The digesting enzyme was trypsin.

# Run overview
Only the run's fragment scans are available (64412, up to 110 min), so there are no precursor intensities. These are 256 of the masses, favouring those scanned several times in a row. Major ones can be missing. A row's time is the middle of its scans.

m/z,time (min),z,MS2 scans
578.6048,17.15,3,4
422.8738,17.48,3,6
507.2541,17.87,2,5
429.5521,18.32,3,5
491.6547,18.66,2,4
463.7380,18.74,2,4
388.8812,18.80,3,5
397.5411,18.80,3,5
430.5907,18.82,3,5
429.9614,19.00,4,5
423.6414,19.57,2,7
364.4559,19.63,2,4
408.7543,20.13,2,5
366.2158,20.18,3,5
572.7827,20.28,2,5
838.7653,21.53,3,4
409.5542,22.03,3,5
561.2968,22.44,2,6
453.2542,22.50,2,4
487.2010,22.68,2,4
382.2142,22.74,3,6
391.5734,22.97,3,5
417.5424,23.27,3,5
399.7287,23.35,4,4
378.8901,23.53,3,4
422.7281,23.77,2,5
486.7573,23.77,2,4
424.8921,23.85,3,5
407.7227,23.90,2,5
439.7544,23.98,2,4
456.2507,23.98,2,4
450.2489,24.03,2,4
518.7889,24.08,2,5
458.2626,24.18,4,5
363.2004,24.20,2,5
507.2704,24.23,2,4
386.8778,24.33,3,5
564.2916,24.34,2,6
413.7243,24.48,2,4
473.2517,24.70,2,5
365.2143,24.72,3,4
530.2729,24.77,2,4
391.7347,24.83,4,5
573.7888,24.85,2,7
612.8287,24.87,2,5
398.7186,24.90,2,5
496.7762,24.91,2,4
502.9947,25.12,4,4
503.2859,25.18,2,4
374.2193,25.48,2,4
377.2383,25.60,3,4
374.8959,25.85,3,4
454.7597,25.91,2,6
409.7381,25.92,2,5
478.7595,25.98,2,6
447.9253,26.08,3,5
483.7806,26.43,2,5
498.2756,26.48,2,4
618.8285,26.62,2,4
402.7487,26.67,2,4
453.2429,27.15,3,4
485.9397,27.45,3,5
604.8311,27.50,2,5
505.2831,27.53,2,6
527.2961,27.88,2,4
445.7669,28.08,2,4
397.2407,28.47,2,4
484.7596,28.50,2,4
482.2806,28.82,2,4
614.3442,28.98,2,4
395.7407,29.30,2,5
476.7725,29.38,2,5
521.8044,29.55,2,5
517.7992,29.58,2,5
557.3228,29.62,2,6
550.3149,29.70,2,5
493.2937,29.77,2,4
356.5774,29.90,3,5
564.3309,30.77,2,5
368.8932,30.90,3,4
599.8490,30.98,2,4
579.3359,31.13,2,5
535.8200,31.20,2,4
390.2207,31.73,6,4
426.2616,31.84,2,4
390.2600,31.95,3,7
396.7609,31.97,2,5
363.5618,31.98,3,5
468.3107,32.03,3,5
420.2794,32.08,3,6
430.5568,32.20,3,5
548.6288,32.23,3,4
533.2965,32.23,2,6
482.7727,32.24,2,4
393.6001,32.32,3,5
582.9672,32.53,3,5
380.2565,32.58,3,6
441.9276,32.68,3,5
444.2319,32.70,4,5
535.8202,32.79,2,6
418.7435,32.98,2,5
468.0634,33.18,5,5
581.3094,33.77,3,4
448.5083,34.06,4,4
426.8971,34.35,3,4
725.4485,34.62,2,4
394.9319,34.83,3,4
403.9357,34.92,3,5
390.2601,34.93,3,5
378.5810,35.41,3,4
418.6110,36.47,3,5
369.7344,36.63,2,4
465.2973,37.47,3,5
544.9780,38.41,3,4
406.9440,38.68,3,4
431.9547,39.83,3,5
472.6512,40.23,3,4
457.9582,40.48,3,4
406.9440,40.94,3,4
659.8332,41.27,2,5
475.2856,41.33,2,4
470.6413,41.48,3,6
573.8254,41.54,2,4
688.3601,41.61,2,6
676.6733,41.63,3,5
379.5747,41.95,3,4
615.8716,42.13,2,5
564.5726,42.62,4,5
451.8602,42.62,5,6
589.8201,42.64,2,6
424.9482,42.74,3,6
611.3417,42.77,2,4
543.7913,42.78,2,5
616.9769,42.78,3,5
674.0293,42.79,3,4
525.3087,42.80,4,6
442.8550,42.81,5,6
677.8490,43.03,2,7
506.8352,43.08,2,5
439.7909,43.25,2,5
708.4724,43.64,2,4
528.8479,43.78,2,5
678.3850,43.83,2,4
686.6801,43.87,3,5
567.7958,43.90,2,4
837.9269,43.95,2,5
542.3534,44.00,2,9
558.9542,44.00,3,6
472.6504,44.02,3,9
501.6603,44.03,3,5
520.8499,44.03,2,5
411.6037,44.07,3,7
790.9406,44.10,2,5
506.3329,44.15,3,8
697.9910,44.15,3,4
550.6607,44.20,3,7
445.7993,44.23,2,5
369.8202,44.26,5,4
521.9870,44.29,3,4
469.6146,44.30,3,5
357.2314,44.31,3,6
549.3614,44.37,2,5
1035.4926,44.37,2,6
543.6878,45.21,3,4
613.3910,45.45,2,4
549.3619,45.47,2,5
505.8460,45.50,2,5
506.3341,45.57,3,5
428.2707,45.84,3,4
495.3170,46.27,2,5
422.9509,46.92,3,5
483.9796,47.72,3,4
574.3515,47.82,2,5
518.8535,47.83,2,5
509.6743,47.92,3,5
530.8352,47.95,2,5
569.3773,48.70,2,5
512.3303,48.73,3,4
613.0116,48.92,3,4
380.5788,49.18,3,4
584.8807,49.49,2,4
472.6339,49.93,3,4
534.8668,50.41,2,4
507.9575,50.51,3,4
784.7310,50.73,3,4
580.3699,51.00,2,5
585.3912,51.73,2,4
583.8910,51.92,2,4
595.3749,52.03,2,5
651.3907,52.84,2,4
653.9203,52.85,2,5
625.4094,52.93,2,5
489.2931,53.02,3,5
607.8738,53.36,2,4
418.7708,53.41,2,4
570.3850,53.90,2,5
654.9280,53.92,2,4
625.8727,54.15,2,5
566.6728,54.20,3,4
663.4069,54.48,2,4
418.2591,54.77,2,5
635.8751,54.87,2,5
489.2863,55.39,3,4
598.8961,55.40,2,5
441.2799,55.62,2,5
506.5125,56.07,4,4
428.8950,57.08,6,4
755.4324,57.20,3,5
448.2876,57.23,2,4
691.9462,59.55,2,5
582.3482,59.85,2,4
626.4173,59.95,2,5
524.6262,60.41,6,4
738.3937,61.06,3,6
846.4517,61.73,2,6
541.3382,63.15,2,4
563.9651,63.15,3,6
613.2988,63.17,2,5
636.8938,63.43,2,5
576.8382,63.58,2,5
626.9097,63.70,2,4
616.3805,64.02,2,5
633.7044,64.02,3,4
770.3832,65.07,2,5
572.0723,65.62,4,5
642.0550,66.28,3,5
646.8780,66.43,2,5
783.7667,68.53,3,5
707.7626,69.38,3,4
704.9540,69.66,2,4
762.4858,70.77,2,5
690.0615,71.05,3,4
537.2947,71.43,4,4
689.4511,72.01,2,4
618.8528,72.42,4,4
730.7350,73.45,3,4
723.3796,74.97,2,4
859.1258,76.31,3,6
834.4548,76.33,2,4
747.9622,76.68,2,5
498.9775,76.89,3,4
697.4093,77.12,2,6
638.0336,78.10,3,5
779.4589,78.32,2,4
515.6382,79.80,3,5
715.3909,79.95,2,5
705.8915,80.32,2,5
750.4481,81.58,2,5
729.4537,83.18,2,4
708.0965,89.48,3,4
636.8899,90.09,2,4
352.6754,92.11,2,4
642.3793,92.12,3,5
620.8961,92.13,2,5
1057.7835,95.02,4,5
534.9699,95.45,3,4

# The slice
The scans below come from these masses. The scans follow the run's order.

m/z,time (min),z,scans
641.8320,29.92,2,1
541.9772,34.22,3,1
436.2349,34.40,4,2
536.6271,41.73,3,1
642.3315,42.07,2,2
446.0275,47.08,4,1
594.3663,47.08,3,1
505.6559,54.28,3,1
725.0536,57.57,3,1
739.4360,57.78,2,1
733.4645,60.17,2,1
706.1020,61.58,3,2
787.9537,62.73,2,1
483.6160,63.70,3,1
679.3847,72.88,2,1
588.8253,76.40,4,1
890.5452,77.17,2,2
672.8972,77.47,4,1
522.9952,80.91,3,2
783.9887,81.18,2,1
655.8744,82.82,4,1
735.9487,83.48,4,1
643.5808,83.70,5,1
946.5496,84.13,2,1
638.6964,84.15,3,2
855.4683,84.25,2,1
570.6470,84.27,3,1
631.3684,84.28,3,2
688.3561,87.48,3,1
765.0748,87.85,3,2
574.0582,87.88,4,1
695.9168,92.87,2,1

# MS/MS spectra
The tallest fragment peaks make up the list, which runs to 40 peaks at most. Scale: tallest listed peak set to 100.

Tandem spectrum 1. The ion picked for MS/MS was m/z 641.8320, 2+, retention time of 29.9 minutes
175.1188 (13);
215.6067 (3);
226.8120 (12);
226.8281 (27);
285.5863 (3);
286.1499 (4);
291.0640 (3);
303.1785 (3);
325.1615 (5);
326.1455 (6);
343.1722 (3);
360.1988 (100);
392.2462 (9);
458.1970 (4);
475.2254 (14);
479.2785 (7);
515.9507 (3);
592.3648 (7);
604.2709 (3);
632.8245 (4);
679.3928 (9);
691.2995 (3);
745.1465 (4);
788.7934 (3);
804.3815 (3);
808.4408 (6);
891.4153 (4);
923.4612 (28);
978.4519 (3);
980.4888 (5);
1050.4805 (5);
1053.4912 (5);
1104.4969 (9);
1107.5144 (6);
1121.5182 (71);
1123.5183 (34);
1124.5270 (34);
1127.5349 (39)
Peak annotations: 175.1188 = y1 +R, 303.1785 = y2 +Q, 360.1988 = y3 +G, 475.2254 = y4 +D, 604.2709 = y5 +E, 691.2995 = y6 +S, 804.3815 = y7 +L, 891.4153 = y8 +S, 392.2462 = b1 +(+304.21)-S, 479.2785 = b2 +S, 592.3648 = b3 +L, 679.3928 = b4 +S, 808.4408 = b5 +E, 923.4612 = b6 +D, 980.4888 = b7 +G, 286.1499 = y2-17, 343.1722 = y3-17, 458.1970 = y4-17, 632.8245 = precursor-18^2+
Candidate sequences:
1. (+304.21)-SSLSEDGQR: secure, 99%

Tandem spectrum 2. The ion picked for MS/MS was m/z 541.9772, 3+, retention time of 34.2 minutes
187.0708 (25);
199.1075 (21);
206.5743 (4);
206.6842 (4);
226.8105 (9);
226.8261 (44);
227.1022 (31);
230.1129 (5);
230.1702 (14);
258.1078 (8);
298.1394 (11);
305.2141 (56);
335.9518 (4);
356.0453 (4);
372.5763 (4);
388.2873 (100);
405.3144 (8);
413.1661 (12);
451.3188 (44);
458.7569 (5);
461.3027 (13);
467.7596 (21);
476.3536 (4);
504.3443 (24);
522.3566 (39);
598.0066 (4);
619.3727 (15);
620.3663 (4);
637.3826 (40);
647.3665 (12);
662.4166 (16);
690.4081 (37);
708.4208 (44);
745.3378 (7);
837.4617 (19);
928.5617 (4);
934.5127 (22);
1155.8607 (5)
Peak annotations: 451.3188 = y1 +K(+304.21), 522.3566 = y2 +A, 637.3826 = y3 +D, 708.4208 = y4 +A, 837.4617 = y5 +E, 934.5127 = y6 +P, 467.7596 = y6^2+, 187.0708 = b2 +AD, 258.1078 = b3 +A, 690.4081 = b4 +K(+304.21), 458.7569 = b6^2+ +PE, 504.3443 = y2-18, 619.3727 = y3-18, 230.1129 = a3, 662.4166 = a4, 199.1075 = internal PE-28, 227.1022 = internal PE, 298.1394 = internal PEA, 413.1661 = internal PEAD, 305.2141 = intact tag
Candidate sequences:
1. ADAK(+304.21)PEADAK(+304.21): secure, 99%

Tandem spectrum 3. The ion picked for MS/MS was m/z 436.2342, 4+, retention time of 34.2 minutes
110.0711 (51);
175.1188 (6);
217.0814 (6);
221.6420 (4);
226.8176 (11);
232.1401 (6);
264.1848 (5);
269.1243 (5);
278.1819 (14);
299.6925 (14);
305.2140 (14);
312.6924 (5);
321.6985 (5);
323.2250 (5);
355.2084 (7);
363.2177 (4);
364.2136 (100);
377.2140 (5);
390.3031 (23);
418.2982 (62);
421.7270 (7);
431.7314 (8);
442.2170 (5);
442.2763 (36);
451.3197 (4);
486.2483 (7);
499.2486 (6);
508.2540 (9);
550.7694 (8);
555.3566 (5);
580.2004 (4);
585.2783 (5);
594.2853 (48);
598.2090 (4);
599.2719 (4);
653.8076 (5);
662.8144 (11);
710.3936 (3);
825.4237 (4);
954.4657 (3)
Peak annotations: 175.1188 = y1 +R, 232.1401 = y2 +G, 442.2763 = y4 +PI, 221.6420 = y4^2+, 299.6925 = y5^2+ +R, 364.2136 = y6^2+ +E, 421.7270 = y7^2+ +D, 486.2483 = y8^2+ +E, 550.7694 = y9^2+ +E, 594.2853 = y10^2+ +S, 662.8144 = y11^2+ +H, 442.2170 = y11^3+, 418.2982 = b1 +(+304.21)-I, 555.3566 = b2 +H, 278.1819 = b2^2+, 321.6985 = b3^2+ +S, 508.2540 = b6^2+ +EED, 710.3936 = y6-17, 355.2084 = y6-18^2+, 825.4237 = y7-17, 954.4657 = y8-17, 585.2783 = y10-18^2+, 653.8076 = y11-18^2+, 312.6924 = b3-18^2+, 377.2140 = b4-18^2+, 499.2486 = b6-18^2+, 390.3031 = a1, 431.7314 = precursor-18^4+, 217.0814 = internal SE, 110.0711 = imm(H), 305.2140 = intact tag
Candidate sequences:
1. (+304.21)-IHSEEDERPIGR: secure, 99%

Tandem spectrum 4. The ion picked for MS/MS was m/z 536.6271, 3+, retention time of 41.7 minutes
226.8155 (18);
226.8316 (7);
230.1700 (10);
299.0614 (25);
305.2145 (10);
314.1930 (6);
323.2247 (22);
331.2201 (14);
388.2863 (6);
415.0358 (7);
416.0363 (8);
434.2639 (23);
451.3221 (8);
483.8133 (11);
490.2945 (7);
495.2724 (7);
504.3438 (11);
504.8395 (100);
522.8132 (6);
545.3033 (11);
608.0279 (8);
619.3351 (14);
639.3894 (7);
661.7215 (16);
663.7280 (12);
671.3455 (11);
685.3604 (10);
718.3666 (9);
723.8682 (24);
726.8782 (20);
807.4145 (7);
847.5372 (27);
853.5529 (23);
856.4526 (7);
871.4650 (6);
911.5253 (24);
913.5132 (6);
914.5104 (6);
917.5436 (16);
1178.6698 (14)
Peak annotations: 331.2201 = y2 +RR, 495.2724 = y8^2+, 490.2945 = b3 +(+304.21)-GAG, 619.3351 = b4 +E, 807.4145 = b6 +TS, 314.1930 = y2-17, 671.3455 = y5-17, 871.4650 = y7-17, 305.2145 = intact tag
Candidate sequences:
1. (+304.21)-GAGETSIELDRR: probable, 90%

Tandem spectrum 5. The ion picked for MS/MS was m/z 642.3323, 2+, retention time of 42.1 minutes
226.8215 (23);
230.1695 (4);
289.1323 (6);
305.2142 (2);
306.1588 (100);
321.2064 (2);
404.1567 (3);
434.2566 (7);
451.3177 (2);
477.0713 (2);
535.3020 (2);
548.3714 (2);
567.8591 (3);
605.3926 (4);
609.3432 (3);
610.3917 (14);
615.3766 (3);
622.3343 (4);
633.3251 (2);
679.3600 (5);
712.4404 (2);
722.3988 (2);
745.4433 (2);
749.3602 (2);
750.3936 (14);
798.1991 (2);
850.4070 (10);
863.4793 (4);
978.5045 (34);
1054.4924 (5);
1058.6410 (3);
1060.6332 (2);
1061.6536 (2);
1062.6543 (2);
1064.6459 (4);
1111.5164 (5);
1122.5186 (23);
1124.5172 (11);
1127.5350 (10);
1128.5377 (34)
Peak annotations: 306.1588 = y2 +MR, 749.3602 = y7, 850.4070 = y8 +T, 434.2566 = b1 +(+304.21)-E, 535.3020 = b2 +T, 622.3343 = b3 +S, 679.3600 = b4 +G, 750.3936 = b5 +A, 863.4793 = b6 +I, 978.5045 = b7 +D, 289.1323 = y2-17, 404.1567 = y3-17, 722.3988 = a5, 633.3251 = precursor-18^2+, 305.2142 = intact tag
Candidate sequences:
1. (+304.21)-ETSGAIDMR: secure, 99%

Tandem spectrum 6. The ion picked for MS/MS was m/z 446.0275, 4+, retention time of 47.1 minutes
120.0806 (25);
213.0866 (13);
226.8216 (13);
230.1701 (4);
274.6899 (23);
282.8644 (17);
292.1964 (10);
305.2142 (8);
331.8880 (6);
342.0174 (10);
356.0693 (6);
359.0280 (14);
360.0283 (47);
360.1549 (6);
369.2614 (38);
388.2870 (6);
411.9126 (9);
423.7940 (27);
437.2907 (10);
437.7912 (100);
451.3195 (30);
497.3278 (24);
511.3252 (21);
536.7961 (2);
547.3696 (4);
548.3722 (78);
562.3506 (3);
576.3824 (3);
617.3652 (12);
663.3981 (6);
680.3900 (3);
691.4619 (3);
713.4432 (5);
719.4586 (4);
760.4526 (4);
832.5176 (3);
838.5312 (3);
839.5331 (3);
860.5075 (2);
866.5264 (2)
Peak annotations: 451.3195 = y1 +K(+304.21), 548.3722 = y2 +P, 274.6899 = y2^2+, 663.3981 = y3 +D, 760.4526 = y4 +P, 369.2614 = b1^2+ +(+304.21)-K(+304.21), 437.7912 = b2^2+ +H, 292.1964 = b2^3+, 511.3252 = b3^2+ +F, 617.3652 = b5^2+ +PD, 411.9126 = b5^3+, 213.0866 = internal PD, 360.1549 = internal FPD, 120.0806 = imm(F), 305.2142 = intact tag
Candidate sequences:
1. (+304.21)-K(+304.21)HFPDPK(+304.21): secure, 99%

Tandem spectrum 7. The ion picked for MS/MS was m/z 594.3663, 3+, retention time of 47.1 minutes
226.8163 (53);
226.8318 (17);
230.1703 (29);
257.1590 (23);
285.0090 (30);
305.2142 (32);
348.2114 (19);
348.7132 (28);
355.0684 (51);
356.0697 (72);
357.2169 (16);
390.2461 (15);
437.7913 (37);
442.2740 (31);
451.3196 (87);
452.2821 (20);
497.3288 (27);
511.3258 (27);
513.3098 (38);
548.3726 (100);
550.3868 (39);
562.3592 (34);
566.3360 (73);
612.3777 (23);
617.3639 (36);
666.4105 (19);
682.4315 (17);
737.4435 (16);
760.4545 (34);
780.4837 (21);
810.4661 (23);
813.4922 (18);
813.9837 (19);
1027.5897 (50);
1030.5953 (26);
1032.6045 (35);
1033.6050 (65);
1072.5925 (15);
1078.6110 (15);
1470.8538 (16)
Same neutral mass as scan 6, at another charge and at about the same time. Shared peaks include that scan's b2^2+, b3^2+, b5^2+, y1, y2 and y4.
Peak annotations: 451.3196 = y1 +K(+304.21), 548.3726 = y2 +P, 760.4545 = y4 +PD, 437.7913 = b2^2+ +(+304.21)-K(+304.21)H, 511.3258 = b3^2+ +F, 617.3639 = b5^2+ +PD, 305.2142 = intact tag
Candidate sequences:
1. (+304.21)-K(+304.21)HFPDPK(+304.21): probable, 85%
2. (+304.21)-HK(+304.21)FPDPK(+304.21): outside chance, 10%
The order of two neighbouring residues is in doubt.

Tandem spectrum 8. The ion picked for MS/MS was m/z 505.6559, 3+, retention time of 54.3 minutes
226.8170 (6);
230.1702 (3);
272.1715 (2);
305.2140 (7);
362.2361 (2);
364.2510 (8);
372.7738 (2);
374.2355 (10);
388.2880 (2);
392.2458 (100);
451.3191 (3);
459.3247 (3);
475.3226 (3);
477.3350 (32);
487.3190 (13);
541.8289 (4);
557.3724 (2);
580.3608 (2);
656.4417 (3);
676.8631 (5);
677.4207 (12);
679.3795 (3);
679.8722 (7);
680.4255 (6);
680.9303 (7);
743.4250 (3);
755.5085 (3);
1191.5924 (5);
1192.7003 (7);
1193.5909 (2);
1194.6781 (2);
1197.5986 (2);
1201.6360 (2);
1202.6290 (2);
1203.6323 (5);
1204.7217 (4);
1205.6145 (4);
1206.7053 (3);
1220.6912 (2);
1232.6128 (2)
Peak annotations: 451.3191 = y1 +K(+304.21), 580.3608 = y2 +E, 743.4250 = y3 +Y, 557.3724 = b2-17, 656.4417 = b3-17, 755.5085 = b4-17, 305.2140 = intact tag
Candidate sequences:
1. (+304.21)-RLVVYEK(+304.21): probable, 90%

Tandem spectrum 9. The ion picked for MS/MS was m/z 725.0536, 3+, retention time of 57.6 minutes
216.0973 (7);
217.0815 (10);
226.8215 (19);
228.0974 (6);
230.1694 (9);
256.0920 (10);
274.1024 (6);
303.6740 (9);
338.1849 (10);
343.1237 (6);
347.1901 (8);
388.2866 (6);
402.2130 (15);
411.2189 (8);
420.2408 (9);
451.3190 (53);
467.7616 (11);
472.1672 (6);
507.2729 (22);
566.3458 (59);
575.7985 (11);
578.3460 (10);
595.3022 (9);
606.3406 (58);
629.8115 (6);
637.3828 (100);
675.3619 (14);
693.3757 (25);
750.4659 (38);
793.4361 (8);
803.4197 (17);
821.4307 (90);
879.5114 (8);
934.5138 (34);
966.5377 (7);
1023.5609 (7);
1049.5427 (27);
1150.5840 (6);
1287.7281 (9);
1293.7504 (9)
Peak annotations: 451.3190 = y1 +K(+304.21), 566.3458 = y2 +D, 637.3828 = y3 +A, 750.4659 = y4 +I, 879.5114 = y5 +E, 966.5377 = y6 +S, 1023.5609 = y7 +G, 420.2408 = b1 +(+304.21)-D, 507.2729 = b2 +S, 606.3406 = b3 +V, 693.3757 = b4 +S, 821.4307 = b5 +Q, 934.5138 = b6 +I, 1049.5427 = b7 +D, 1150.5840 = b8 +T, 675.3619 = b4-18, 803.4197 = b5-18, 578.3460 = a3, 793.4361 = a5, 216.0973 = internal SQ, 217.0815 = internal DT, 256.0920 = internal DTG-18, 274.1024 = internal DTG
Candidate sequences:
1. (+304.21)-DSVSQIDTGSEIADK(+304.21): secure, 98%

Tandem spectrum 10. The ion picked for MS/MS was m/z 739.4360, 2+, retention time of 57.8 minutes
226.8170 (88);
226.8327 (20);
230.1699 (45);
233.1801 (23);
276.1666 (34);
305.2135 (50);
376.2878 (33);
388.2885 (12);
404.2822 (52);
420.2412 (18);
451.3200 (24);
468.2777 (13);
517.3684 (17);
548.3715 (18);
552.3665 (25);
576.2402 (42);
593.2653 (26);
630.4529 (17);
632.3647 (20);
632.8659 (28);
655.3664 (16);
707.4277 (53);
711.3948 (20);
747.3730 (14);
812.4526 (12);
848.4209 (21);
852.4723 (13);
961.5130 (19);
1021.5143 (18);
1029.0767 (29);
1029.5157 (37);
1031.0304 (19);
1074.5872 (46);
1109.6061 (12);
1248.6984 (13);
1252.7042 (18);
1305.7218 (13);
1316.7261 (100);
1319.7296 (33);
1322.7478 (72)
Peak annotations: 747.3730 = y8, 848.4209 = y9 +T, 961.5130 = y10 +L, 1074.5872 = y11 +I, 404.2822 = b1 +(+304.21)-V, 517.3684 = b2 +I, 630.4529 = b3 +L, 376.2878 = a1, 305.2135 = intact tag
Candidate sequences:
1. (+304.21)-VILTGGVSANSR: probable, 90%

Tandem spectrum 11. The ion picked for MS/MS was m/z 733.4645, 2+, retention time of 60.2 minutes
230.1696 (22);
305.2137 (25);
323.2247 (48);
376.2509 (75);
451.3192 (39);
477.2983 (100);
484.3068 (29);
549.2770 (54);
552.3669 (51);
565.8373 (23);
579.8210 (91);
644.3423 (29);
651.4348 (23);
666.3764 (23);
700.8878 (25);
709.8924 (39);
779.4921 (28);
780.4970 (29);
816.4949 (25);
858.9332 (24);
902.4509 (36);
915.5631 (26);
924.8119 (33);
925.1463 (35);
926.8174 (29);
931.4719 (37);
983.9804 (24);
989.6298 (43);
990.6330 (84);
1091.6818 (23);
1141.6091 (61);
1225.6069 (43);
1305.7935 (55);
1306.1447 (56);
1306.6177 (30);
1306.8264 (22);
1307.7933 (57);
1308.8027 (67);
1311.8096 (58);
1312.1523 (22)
Peak annotations: 451.3192 = y1 +K(+304.21), 552.3669 = y2 +T, 651.4348 = y3 +V, 779.4921 = y5 +GA, 989.6298 = y7 +PL, 376.2509 = b1 +(+304.21)-A, 477.2983 = b2 +T, 305.2137 = intact tag, 780.4970 = y5 iso1
Candidate sequences:
1. (+304.21)-ATPLGAVTK(+304.21): secure, 99%

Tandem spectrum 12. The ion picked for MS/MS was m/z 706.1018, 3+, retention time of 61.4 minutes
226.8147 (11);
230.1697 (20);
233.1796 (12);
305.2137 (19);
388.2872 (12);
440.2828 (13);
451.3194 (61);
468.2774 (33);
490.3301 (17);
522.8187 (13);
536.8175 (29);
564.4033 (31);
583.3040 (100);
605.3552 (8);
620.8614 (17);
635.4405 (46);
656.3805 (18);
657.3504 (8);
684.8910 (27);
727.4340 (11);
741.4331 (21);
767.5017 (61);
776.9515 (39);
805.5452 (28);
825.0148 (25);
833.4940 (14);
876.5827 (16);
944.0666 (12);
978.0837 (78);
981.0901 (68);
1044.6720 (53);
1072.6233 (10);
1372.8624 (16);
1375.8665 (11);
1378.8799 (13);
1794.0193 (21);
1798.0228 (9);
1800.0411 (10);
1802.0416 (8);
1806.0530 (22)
Peak annotations: 451.3194 = y1 +K(+304.21), 564.4033 = y2 +I, 635.4405 = y3 +A, 805.5452 = y5 +GI, 876.5827 = y6 +A, 1044.6720 = y8 +PA, 767.5017 = y10^2+ +GK(+304.21), 825.0148 = y11^2+ +N(+0.98), 468.2774 = b1 +(+304.21)-Y, 583.3040 = b2 +N(+0.98), 1072.6233 = b4 +GK(+304.21), 536.8175 = b4^2+, 620.8614 = b6^2+ +PA, 656.3805 = b7^2+ +A, 684.8910 = b8^2+ +G, 741.4331 = b9^2+ +I, 776.9515 = b10^2+ +A, 833.4940 = b11^2+ +I, 440.2828 = a1, 490.3301 = internal GK(+304.21), 605.3552 = internal N(+0.98)GK(+304.21), 305.2137 = intact tag
Candidate sequences:
1. (+304.21)-YN(+0.98)GK(+304.21)PAAGIAIK(+304.21): secure, 99%

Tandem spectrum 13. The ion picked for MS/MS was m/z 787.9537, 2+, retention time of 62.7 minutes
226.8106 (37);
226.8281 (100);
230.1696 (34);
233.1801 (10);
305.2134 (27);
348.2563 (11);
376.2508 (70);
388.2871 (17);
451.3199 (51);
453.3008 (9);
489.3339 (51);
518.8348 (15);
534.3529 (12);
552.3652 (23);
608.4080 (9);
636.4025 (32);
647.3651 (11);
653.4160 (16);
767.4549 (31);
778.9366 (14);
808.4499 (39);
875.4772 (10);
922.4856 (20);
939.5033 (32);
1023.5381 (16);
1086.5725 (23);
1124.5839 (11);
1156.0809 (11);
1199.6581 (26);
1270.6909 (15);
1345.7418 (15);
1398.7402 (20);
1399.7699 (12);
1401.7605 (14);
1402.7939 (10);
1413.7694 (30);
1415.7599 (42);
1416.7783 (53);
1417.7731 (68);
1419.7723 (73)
Peak annotations: 451.3199 = y1 +K(+304.21), 552.3652 = y2 +T, 653.4160 = y3 +T, 767.4549 = y4 +N, 939.5033 = y6 +GD, 1086.5725 = y7 +F, 1199.6581 = y8 +L, 376.2508 = b1 +(+304.21)-A, 489.3339 = b2 +L, 636.4025 = b3 +F, 808.4499 = b5 +GD, 922.4856 = b6 +N, 1023.5381 = b7 +T, 1124.5839 = b8 +T, 534.3529 = y2-18, 348.2563 = a1, 608.4080 = a3, 305.2134 = intact tag
Candidate sequences:
1. (+304.21)-ALFGDNTTK(+304.21): secure, 99%

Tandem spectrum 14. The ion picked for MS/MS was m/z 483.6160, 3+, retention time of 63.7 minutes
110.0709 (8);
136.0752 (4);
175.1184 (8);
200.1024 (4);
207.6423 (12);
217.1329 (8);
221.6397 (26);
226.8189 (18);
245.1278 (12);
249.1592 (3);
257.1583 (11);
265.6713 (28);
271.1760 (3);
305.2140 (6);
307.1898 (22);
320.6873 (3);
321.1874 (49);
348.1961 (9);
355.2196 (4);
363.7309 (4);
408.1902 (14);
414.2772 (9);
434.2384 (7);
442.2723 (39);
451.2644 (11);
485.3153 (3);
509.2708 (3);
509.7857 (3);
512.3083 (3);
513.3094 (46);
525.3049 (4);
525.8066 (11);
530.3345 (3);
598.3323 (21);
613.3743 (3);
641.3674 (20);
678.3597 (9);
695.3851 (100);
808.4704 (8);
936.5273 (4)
Peak annotations: 175.1184 = y1 +R, 451.2644 = y3 +YI, 598.3323 = y4 +F, 695.3851 = y5 +P, 348.1961 = y5^2+, 808.4704 = y6 +I, 936.5273 = y7 +Q, 442.2723 = b1 +(+304.21)-H, 221.6397 = b1^2+, 513.3094 = b2 +A, 257.1583 = b2^2+, 641.3674 = b3 +Q, 321.1874 = b3^2+, 271.1760 = y2-17, 434.2384 = y3-17, 678.3597 = y5-17, 414.2772 = a1, 485.3153 = a2, 613.3743 = a3, 200.1024 = internal AQ, 217.1329 = internal PF-28, 245.1278 = internal PF, 408.1902 = internal PFY, 110.0709 = imm(H), 136.0752 = imm(Y), 305.2140 = intact tag
Candidate sequences:
1. (+304.21)-HAQIPFYIR: secure, 99%

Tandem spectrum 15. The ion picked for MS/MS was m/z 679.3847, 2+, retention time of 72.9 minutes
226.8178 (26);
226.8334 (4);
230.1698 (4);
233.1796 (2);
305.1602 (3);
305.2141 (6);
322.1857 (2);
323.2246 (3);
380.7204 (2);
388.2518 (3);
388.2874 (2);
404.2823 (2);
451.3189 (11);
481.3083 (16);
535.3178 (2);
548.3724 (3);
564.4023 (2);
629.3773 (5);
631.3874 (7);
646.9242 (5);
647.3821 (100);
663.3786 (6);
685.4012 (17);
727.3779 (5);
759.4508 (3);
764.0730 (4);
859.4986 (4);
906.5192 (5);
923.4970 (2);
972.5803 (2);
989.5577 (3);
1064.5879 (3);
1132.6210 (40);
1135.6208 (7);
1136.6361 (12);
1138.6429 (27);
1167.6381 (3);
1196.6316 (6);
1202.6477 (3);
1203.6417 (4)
Peak annotations: 322.1857 = y2 +FR, 631.3874 = y5 +PVI, 759.4508 = y6 +Q, 906.5192 = y7 +F, 727.3779 = b3 +(+304.21)-M(+15.99)FQ, 923.4970 = b5 +PV, 305.1602 = y2-17, 535.3178 = b2-64, 663.3786 = b3-64, 859.4986 = b5-64, 972.5803 = b6-64, 647.3821 = precursor-64^2+, 305.2141 = intact tag
Candidate sequences:
1. (+304.21)-M(+15.99)FQPVIFR: probable, 90%

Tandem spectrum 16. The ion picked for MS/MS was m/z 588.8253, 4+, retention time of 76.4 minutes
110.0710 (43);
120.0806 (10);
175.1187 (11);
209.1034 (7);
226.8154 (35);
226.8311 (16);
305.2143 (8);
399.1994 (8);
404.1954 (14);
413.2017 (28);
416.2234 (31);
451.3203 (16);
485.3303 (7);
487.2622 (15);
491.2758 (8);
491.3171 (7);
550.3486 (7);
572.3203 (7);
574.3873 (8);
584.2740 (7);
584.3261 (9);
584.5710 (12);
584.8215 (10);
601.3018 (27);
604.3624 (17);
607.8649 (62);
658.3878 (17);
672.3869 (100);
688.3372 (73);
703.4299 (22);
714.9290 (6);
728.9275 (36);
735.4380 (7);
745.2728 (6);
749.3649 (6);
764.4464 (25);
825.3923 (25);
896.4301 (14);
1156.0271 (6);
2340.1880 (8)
Peak annotations: 175.1187 = y1 +R, 416.2234 = y4 +PGS, 487.2622 = y5 +A, 601.3018 = y6 +N, 688.3372 = y7 +S, 825.3923 = y8 +H, 413.2017 = y8^2+, 896.4301 = y9 +A, 749.3649 = y14^2+, 550.3486 = b7^2+, 607.8649 = b8^2+ +D, 672.3869 = b9^2+ +E, 728.9275 = b10^2+ +L, 764.4464 = b11^2+ +A, 399.1994 = y4-17, 584.2740 = y6-17, 404.1954 = y8-18^2+, 584.3261 = precursor-18^4+, 584.5710 = precursor-17^4+, 209.1034 = internal AH, 110.0710 = imm(H), 305.2143 = intact tag, 584.8215 = precursor-17^4+ iso1
Candidate sequences:
1. (+304.21)-RPALILMDELAHSNAPGSR: secure, 99%

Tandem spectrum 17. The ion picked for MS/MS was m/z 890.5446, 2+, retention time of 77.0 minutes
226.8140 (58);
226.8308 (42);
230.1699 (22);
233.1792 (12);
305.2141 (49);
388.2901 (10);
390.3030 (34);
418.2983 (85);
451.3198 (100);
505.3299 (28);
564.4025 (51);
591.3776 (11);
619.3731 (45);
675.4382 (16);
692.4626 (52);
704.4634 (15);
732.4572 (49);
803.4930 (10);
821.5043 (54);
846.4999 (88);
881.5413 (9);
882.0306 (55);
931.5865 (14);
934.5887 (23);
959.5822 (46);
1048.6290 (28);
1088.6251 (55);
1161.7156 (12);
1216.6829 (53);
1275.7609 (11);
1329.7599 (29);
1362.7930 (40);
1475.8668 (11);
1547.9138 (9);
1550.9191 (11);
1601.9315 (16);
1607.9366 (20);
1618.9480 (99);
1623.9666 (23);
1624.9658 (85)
Peak annotations: 451.3198 = y1 +K(+304.21), 564.4025 = y2 +L, 692.4626 = y3 +Q, 821.5043 = y4 +E, 934.5887 = y5 +I, 1048.6290 = y6 +N, 1161.7156 = y7 +L, 1275.7609 = y8 +N, 1362.7930 = y9 +S, 418.2983 = b1 +(+304.21)-I, 505.3299 = b2 +S, 619.3731 = b3 +N, 732.4572 = b4 +L, 846.4999 = b5 +N, 959.5822 = b6 +I, 1088.6251 = b7 +E, 1216.6829 = b8 +Q, 1329.7599 = b9 +L, 675.4382 = y3-17, 803.4930 = y4-18, 390.3030 = a1, 591.3776 = a3, 704.4634 = a4, 931.5865 = a6, 881.5413 = precursor-18^2+, 882.0306 = precursor-17^2+, 305.2141 = intact tag
Candidate sequences:
1. (+304.21)-ISNLNIEQLK(+304.21): secure, 99%

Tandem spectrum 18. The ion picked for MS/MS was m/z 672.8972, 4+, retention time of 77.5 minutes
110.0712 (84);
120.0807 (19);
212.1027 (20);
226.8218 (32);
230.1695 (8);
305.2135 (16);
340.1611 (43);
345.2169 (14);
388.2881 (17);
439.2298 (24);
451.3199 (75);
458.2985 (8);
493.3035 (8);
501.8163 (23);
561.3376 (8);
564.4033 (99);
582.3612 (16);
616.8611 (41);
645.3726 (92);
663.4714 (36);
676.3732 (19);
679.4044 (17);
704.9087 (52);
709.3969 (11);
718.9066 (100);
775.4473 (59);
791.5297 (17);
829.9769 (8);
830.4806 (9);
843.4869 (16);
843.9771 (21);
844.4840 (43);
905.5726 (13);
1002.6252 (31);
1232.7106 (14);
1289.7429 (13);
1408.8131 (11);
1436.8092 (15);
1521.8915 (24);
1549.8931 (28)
Peak annotations: 451.3199 = y1 +K(+304.21), 564.4033 = y2 +L, 663.4714 = y3 +V, 791.5297 = y4 +Q, 905.5726 = y5 +N, 1002.6252 = y6 +P, 501.8163 = y6^2+, 345.2169 = b3^2+ +(+304.21)-RVE, 458.2985 = b5^2+ +LI, 1232.7106 = b8 +TTD, 616.8611 = b8^2+, 1289.7429 = b9 +G, 645.3726 = b9^2+, 1436.8092 = b10 +F, 718.9066 = b10^2+, 1549.8931 = b11 +L, 775.4473 = b11^2+, 843.9771 = b12^2+ +H, 493.3035 = y6-17^2+, 1408.8131 = a10, 1521.8915 = a11, 212.1027 = internal PN, 340.1611 = internal PNQ, 439.2298 = internal PNQV, 110.0712 = imm(H), 120.0807 = imm(F), 305.2135 = intact tag
Candidate sequences:
1. (+304.21)-RVELITTDGFLHPNQVLK(+304.21): secure, 99%

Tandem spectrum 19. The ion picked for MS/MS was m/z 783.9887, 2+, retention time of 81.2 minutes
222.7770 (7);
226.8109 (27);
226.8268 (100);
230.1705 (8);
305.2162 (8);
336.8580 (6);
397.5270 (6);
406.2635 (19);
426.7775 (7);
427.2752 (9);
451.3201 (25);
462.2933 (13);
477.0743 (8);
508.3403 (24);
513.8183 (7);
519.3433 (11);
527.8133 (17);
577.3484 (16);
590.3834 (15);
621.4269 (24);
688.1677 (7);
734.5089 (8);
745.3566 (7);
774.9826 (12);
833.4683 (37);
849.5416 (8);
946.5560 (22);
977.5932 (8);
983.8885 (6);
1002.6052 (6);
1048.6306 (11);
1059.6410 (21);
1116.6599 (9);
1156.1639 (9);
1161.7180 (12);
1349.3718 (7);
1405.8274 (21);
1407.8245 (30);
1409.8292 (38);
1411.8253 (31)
Peak annotations: 451.3201 = y1 +K(+304.21), 508.3403 = y2 +G, 621.4269 = y3 +L, 734.5089 = y4 +I, 849.5416 = y5 +D, 977.5932 = y6 +Q, 1048.6306 = y7 +A, 1161.7180 = y8 +L, 406.2635 = b1 +(+304.21)-T, 519.3433 = b2 +L, 590.3834 = b3 +A, 833.4683 = b5 +QD, 946.5560 = b6 +I, 1059.6410 = b7 +L, 1116.6599 = b8 +G, 774.9826 = precursor-18^2+, 305.2162 = intact tag
Candidate sequences:
1. (+304.21)-TLAQDILGK(+304.21): secure, 99%

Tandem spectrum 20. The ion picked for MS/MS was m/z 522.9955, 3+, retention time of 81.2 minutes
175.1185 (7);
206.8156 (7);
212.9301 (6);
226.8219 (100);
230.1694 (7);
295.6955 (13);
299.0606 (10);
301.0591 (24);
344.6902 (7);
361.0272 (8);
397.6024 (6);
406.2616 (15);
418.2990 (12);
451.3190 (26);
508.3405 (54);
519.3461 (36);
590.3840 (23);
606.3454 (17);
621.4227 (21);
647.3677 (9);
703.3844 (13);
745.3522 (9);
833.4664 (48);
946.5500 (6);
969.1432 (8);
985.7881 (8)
The same neutral mass as scan 19, at another charge and at about the same time. The peaks in common include scan 19's b1, b2, b3, b5, b6, y1, y2 and y3.
Peak annotations: 451.3190 = y1 +K(+304.21), 508.3405 = y2 +G, 621.4227 = y3 +L, 406.2616 = b1 +(+304.21)-T, 519.3461 = b2 +L, 590.3840 = b3 +A, 833.4664 = b5 +QD, 946.5500 = b6 +I
Candidate sequences:
1. (+304.21)-TLAQDILGK(+304.21): secure, 99%

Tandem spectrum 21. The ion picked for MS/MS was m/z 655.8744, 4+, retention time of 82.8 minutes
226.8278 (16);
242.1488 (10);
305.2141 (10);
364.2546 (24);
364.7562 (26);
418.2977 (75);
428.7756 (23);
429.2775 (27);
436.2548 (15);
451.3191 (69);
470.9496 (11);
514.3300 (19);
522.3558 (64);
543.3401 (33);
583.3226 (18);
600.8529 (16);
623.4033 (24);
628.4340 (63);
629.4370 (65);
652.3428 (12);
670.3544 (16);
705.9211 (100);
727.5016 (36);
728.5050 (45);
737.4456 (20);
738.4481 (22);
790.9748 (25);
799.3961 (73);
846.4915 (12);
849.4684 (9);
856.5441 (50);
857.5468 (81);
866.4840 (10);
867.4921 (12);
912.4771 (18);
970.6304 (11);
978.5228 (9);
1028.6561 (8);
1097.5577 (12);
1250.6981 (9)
Peak annotations: 543.3401 = y6^2+, 600.8529 = y7^2+ +D, 705.9211 = y9^2+ +PI, 470.9496 = y9^3+, 790.9748 = y11^2+ +GL, 436.2548 = b1 +(+304.21)-M, 583.3226 = b2 +F, 670.3544 = b3 +S, 799.3961 = b4 +E, 912.4771 = b5 +L, 1097.5577 = b7 +QG, 846.4915 = y12-17^2+, 652.3428 = b3-18, 305.2141 = intact tag
Candidate sequences:
1. (+304.21)-MFSELQGLPIDHELVK(+304.21)R: secure, 99%
Probable second peptide in the scan: (+304.21)-LPLVELGAENTAK(+304.21) (3+), giving 451.3191 = y1, 522.3558 = y2, 623.4033 = y3, 628.4340 = b3, 727.5016 = b4, 737.4456 = y4, 856.5441 = b5, 866.4840 = y5

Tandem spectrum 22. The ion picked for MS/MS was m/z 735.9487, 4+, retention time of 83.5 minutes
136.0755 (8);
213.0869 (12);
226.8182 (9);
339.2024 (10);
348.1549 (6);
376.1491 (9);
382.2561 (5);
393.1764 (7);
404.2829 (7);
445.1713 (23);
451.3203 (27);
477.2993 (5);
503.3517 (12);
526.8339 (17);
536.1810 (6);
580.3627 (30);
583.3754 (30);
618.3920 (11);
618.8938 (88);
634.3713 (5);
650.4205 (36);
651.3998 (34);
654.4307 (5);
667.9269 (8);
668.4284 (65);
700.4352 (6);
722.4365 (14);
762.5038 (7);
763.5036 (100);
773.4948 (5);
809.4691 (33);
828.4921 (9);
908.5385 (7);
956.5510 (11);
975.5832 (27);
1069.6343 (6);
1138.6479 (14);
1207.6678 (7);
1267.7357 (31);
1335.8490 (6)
Peak annotations: 700.4352 = y6, 828.4921 = y7 +Q, 956.5510 = y8 +Q, 1069.6343 = y9 +L, 1267.7357 = y11 +PT, 634.3713 = y11^2+, 477.2993 = b3^2+ +(+304.21)-K(+304.21)SE, 526.8339 = b4^2+ +V, 583.3754 = b5^2+ +L, 618.8938 = b6^2+ +A, 1335.8490 = b7 +V, 668.4284 = b7^2+, 773.4948 = b9^2+ +PL, 339.2024 = internal PLQ
Candidate sequences:
1. (+304.21)-K(+304.21)SEVLAVPLQPTLQQEVILAR: secure, 99%

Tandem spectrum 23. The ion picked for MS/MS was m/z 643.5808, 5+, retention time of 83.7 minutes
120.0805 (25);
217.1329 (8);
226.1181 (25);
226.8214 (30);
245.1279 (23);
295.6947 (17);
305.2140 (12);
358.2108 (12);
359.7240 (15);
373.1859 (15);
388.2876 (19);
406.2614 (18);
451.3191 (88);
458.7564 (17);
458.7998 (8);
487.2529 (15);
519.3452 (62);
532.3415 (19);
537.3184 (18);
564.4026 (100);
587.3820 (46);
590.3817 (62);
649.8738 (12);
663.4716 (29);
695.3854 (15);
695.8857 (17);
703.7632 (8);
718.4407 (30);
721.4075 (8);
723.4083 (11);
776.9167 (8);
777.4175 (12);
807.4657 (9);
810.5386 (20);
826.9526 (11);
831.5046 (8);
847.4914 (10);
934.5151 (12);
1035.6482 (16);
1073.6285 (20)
Peak annotations: 451.3191 = y1 +K(+304.21), 564.4026 = y2 +L, 663.4716 = y3 +V, 810.5386 = y4 +F, 1035.6482 = y6 +PQ, 406.2614 = b1 +(+304.21)-T, 519.3452 = b2 +I, 590.3817 = b3 +A, 718.4407 = b4 +Q, 934.5151 = b6 +TD, 217.1329 = internal PF-28, 226.1181 = internal PQ, 245.1279 = internal PF, 358.2108 = internal PFI, 373.1859 = internal PQF, 487.2529 = internal PFIE, 587.3820 = internal PGK(+304.21), 831.5046 = internal PGK(+304.21)PF, 120.0805 = imm(F), 305.2140 = intact tag
Candidate sequences:
1. (+304.21)-TIAQTDATPGK(+304.21)PFIEPQFVLK(+304.21): secure, 99%

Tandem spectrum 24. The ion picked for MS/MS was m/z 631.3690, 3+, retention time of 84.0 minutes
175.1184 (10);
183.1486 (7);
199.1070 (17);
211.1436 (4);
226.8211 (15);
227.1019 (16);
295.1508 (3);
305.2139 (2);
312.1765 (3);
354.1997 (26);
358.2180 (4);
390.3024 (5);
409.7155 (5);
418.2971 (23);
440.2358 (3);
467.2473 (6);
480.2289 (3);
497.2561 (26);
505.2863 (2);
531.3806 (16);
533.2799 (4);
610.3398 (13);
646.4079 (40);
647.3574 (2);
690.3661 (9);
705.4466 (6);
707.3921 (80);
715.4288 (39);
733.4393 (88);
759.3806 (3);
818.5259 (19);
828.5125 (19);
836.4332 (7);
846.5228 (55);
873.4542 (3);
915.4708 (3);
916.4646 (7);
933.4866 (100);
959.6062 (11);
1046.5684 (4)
Peak annotations: 175.1184 = y1 +R, 312.1765 = y2 +H, 440.2358 = y4 +GA, 497.2561 = y5 +G, 610.3398 = y6 +L, 707.3921 = y7 +P, 354.1997 = y7^2+, 836.4332 = y8 +E, 933.4866 = y9 +P, 467.2473 = y9^2+, 1046.5684 = y10 +I, 418.2971 = b1 +(+304.21)-L, 531.3806 = b2 +I, 646.4079 = b3 +D, 733.4393 = b4 +S, 846.5228 = b5 +I, 959.6062 = b6 +I, 295.1508 = y2-17, 480.2289 = y5-17, 690.3661 = y7-17, 409.7155 = y8-18^2+, 915.4708 = y9-18, 916.4646 = y9-17, 715.4288 = b4-18, 828.5125 = b5-18, 390.3024 = a1, 705.4466 = a4, 818.5259 = a5, 183.1486 = internal IP-28, 199.1070 = internal PE-28, 211.1436 = internal IP, 227.1019 = internal PE, 533.2799 = internal PLGGAH, 305.2139 = intact tag
Candidate sequences:
1. (+304.21)-LIDSIIPEPLGGAHR: secure, 99%

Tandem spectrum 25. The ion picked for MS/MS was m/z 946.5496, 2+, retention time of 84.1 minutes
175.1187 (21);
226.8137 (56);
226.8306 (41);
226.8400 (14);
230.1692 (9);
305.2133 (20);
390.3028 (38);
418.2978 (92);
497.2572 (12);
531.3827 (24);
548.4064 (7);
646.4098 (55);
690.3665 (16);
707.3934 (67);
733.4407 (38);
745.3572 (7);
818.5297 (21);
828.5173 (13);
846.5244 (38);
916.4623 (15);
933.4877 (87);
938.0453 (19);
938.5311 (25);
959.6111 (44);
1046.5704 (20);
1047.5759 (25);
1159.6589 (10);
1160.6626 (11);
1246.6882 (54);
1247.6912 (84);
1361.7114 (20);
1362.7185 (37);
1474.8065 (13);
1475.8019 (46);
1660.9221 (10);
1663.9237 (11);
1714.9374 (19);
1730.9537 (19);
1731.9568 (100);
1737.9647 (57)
Same neutral mass as scan 24, at another charge and at about the same time. Shared peaks include scan 24's b4, b5, b6, y1, y5, y7, y9 and y10.
Peak annotations: 175.1187 = y1 +R, 497.2572 = y5, 707.3934 = y7 +PL, 933.4877 = y9 +PE, 1046.5704 = y10 +I, 1159.6589 = y11 +I, 1246.6882 = y12 +S, 1361.7114 = y13 +D, 1474.8065 = y14 +I, 418.2978 = b1 +(+304.21)-L, 531.3827 = b2 +I, 646.4098 = b3 +D, 733.4407 = b4 +S, 846.5244 = b5 +I, 959.6111 = b6 +I, 690.3665 = y7-17, 916.4623 = y9-17, 828.5173 = b5-18, 390.3028 = a1, 818.5297 = a5, 305.2133 = intact tag, 1047.5759 = y10 iso1, 1160.6626 = y11 iso1
Candidate sequences:
1. (+304.21)-LIDSIIPEPLGGAHR: secure, 99%

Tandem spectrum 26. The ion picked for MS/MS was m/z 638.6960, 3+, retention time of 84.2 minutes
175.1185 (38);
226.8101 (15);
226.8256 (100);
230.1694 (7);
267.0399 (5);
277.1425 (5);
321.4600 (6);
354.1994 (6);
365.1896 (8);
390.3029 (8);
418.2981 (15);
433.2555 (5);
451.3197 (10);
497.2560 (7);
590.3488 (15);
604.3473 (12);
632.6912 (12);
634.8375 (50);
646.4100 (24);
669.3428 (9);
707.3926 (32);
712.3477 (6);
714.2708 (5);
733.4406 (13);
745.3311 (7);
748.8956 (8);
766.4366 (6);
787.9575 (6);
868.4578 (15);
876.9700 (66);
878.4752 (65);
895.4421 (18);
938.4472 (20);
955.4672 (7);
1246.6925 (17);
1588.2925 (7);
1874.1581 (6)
Compared with scan 24, the neutral mass is about 21.98 Da heavier. Recurring here: scan 24's b1, b3, b4, y1, y5, y7 and y7^2+. Shifted by that mass: scan 24's y9 to 955.4672.
Peak annotations: 175.1185 = y1 +R, 497.2560 = y5, 707.3926 = y7 +PL, 354.1994 = y7^2+, 955.4672 = y9 +PE(+21.98), 634.8375 = y12^2+ +SII, 748.8956 = y14^2+ +ID, 418.2981 = b1 +(+304.21)-L, 646.4100 = b3 +ID, 733.4406 = b4 +S, 938.4472 = y9-17, 390.3029 = a1, 632.6912 = precursor-18^3+
Candidate sequences:
1. (+304.21)-LIDSIIPEPLGGAHR + a sodium ion in place of a proton (+21.982 Da) (site open): probable, 90%

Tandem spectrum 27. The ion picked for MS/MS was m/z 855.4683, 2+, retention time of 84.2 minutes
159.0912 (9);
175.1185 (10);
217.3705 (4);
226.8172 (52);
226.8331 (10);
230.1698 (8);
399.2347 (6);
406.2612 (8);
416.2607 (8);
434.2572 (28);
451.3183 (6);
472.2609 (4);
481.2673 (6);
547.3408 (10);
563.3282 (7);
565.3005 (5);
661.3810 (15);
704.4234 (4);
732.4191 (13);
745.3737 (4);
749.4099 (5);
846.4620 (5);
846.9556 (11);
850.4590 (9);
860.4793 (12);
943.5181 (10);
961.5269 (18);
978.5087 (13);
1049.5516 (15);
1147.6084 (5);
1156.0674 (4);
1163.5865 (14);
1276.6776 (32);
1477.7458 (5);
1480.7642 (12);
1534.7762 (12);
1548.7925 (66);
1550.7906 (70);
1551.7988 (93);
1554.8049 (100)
Peak annotations: 175.1185 = y1 +R, 416.2607 = y4 +AGL, 563.3282 = y5 +F, 749.4099 = y6 +W, 850.4590 = y7 +T, 978.5087 = y8 +Q, 1049.5516 = y9 +A, 1163.5865 = y10 +N, 1276.6776 = y11 +L, 434.2572 = b1 +(+304.21)-E, 547.3408 = b2 +L, 661.3810 = b3 +N, 732.4191 = b4 +A, 860.4793 = b5 +Q, 961.5269 = b6 +T, 1147.6084 = b7 +W, 399.2347 = y4-17, 943.5181 = b6-18, 406.2612 = a1, 704.4234 = a4, 846.4620 = precursor-18^2+, 846.9556 = precursor-17^2+, 159.0912 = imm(W)
Candidate sequences:
1. (+304.21)-ELNAQTWFAGLR: secure, 99%

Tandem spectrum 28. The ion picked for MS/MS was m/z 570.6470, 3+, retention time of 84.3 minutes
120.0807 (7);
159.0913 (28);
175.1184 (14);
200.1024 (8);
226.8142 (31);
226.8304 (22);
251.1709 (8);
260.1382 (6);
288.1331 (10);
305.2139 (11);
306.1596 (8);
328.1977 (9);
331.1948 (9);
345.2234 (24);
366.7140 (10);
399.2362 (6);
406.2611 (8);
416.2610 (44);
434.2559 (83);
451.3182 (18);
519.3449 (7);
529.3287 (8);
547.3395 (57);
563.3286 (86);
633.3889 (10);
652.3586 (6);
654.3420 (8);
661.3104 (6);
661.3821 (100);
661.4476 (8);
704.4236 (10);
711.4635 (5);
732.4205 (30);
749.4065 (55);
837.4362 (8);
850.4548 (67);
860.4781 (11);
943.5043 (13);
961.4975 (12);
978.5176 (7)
The same neutral mass as scan 27, in a different charge state and at about the same time. Recurring here: that scan's b4, b5, y1, y4, y5, y6, y7 and y8.
Peak annotations: 175.1184 = y1 +R, 345.2234 = y3 +GL, 416.2610 = y4 +A, 563.3286 = y5 +F, 749.4065 = y6 +W, 850.4548 = y7 +T, 978.5176 = y8 +Q, 434.2559 = b1 +(+304.21)-E, 547.3395 = b2 +L, 661.3821 = b3 +N, 732.4205 = b4 +A, 860.4781 = b5 +Q, 328.1977 = y3-17, 399.2362 = y4-17, 529.3287 = b2-18, 406.2611 = a1, 519.3449 = a2, 633.3889 = a3, 704.4236 = a4, 200.1024 = internal AQ, 260.1382 = internal TW-28, 288.1331 = internal TW, 120.0807 = imm(F), 159.0913 = imm(W), 305.2139 = intact tag
Candidate sequences:
1. (+304.21)-ELNAQTWFAGLR: secure, 99%

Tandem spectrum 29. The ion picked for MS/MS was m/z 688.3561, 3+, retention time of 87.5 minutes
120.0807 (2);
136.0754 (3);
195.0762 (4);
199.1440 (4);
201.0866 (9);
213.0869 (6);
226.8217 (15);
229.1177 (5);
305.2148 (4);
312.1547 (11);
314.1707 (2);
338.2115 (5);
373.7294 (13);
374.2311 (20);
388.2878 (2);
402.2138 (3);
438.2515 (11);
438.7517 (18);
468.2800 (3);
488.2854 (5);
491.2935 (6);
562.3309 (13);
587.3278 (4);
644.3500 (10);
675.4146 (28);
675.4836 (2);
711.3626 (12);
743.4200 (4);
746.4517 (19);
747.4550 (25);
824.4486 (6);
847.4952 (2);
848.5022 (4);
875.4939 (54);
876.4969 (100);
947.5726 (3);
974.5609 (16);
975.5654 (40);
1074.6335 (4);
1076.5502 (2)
Peak annotations: 587.3278 = y5, 644.3500 = y6 +G, 743.4200 = y7 +V, 1076.5502 = y10 +DAF, 468.2800 = b1 +(+304.21)-Y, 711.3626 = b3 +QD, 824.4486 = b4 +L, 402.2138 = y3-17, 120.0807 = imm(F), 136.0754 = imm(Y), 305.2148 = intact tag
Candidate sequences:
1. (+304.21)-YQDLYDAFVGPAPFR: probable, 90%

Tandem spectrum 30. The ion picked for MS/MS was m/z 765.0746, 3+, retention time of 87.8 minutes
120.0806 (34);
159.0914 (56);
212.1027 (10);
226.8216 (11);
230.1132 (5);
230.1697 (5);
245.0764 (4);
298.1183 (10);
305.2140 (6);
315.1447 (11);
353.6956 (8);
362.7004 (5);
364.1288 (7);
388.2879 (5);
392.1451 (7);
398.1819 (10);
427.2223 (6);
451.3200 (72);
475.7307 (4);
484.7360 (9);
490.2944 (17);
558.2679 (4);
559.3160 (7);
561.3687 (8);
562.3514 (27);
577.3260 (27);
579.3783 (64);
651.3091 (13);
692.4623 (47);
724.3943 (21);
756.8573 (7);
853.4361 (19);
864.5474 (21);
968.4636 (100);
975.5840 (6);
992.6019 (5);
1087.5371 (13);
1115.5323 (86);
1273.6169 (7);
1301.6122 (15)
Peak annotations: 451.3200 = y1 +K(+304.21), 579.3783 = y2 +Q, 692.4623 = y3 +L, 864.5474 = y5 +TA, 992.6019 = y6 +Q, 490.2944 = b2 +(+304.21)-GQ, 577.3260 = b3 +S, 724.3943 = b4 +F, 853.4361 = b5 +E, 968.4636 = b6 +D, 1115.5323 = b7 +F, 1301.6122 = b8 +W, 561.3687 = y2-18, 562.3514 = y2-17, 975.5840 = y6-17, 559.3160 = b3-18, 1087.5371 = a7, 1273.6169 = a8, 212.1027 = internal QT-18, 230.1132 = internal QT, 245.0764 = internal ED, 315.1447 = internal WQ, 392.1451 = internal FED, 120.0806 = imm(F), 159.0914 = imm(W), 305.2140 = intact tag
Candidate sequences:
1. (+304.21)-GQSFEDFWQTALQK(+304.21): secure, 99%

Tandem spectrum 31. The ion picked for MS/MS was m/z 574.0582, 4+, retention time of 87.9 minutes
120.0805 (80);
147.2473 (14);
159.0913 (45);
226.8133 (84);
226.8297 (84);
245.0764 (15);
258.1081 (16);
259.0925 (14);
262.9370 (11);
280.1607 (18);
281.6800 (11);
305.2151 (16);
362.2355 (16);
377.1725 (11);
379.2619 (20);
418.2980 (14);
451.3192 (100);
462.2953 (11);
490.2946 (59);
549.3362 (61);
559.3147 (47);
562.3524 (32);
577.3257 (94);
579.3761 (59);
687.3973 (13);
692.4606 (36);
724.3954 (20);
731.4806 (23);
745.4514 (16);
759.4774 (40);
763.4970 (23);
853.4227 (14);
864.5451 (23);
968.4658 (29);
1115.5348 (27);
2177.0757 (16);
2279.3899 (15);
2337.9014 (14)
Same neutral mass as scan 30, at another charge and at about the same time. The peaks in common include scan 30's b3, b4, b6, b7, y1, y2, y3 and y5.
Peak annotations: 451.3192 = y1 +K(+304.21), 579.3761 = y2 +Q, 692.4606 = y3 +L, 763.4970 = y4 +A, 864.5451 = y5 +T, 362.2355 = b1 +(+304.21)-G, 490.2946 = b2 +Q, 577.3257 = b3 +S, 724.3954 = b4 +F, 968.4658 = b6 +ED, 1115.5348 = b7 +F, 562.3524 = y2-17, 281.6800 = y2-17^2+, 559.3147 = b3-18, 462.2953 = a2, 549.3362 = a3, 245.0764 = internal ED, 120.0805 = imm(F), 159.0913 = imm(W), 305.2151 = intact tag
Candidate sequences:
1. (+304.21)-GQSFEDFWQTALQK(+304.21): secure, 99%

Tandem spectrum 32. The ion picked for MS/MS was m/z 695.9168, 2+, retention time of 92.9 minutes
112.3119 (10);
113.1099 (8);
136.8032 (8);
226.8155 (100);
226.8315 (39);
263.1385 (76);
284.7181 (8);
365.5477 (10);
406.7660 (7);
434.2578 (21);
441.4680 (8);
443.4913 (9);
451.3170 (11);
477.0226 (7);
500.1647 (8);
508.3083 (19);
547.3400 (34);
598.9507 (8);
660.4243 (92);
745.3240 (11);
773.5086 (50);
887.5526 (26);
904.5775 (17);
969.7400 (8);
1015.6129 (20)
Peak annotations: 263.1385 = y2 +PF, 434.2578 = b1 +(+304.21)-E, 547.3400 = b2 +L, 660.4243 = b3 +L, 773.5086 = b4 +L, 887.5526 = b5 +N, 1015.6129 = b6 +Q
Candidate sequences:
1. (+304.21)-ELLLNQIPF: secure, 99%

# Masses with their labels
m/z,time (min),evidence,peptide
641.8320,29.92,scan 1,(+304.21)-SSLSEDGQR
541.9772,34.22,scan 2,ADAK(+304.21)PEADAK(+304.21)
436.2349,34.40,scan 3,(+304.21)-IHSEEDERPIGR
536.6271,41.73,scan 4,(+304.21)-GAGETSIELDRR
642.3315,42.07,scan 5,(+304.21)-ETSGAIDMR
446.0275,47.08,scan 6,(+304.21)-K(+304.21)HFPDPK(+304.21)
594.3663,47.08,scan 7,(+304.21)-K(+304.21)HFPDPK(+304.21)
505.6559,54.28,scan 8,(+304.21)-RLVVYEK(+304.21)
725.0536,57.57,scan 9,(+304.21)-DSVSQIDTGSEIADK(+304.21)
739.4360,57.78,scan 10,(+304.21)-VILTGGVSANSR
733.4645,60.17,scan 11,(+304.21)-ATPLGAVTK(+304.21)
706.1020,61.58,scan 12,(+304.21)-YN(+0.98)GK(+304.21)PAAGIAIK(+304.21)
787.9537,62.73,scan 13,(+304.21)-ALFGDNTTK(+304.21)
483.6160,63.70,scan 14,(+304.21)-HAQIPFYIR
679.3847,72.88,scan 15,(+304.21)-M(+15.99)FQPVIFR
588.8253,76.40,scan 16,(+304.21)-RPALILMDELAHSNAPGSR
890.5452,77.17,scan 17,(+304.21)-ISNLNIEQLK(+304.21)
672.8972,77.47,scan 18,(+304.21)-RVELITTDGFLHPNQVLK(+304.21)
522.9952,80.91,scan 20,(+304.21)-TLAQDILGK(+304.21)
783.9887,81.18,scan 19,(+304.21)-TLAQDILGK(+304.21)
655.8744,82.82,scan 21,(+304.21)-MFSELQGLPIDHELVK(+304.21)R
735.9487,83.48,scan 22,(+304.21)-K(+304.21)SEVLAVPLQPTLQQEVILAR
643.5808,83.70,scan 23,(+304.21)-TIAQTDATPGK(+304.21)PFIEPQFVLK(+304.21)
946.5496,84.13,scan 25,(+304.21)-LIDSIIPEPLGGAHR
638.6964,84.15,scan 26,"(+304.21)-LIDSIIPEPLGGAHR and a sodium ion in place of a proton (+21.982 Da), position not fixed by the fragments"
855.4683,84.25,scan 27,(+304.21)-ELNAQTWFAGLR
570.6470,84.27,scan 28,(+304.21)-ELNAQTWFAGLR
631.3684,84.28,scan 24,(+304.21)-LIDSIIPEPLGGAHR
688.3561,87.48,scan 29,(+304.21)-YQDLYDAFVGPAPFR
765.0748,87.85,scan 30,(+304.21)-GQSFEDFWQTALQK(+304.21)
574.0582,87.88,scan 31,(+304.21)-GQSFEDFWQTALQK(+304.21)
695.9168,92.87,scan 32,(+304.21)-ELLLNQIPF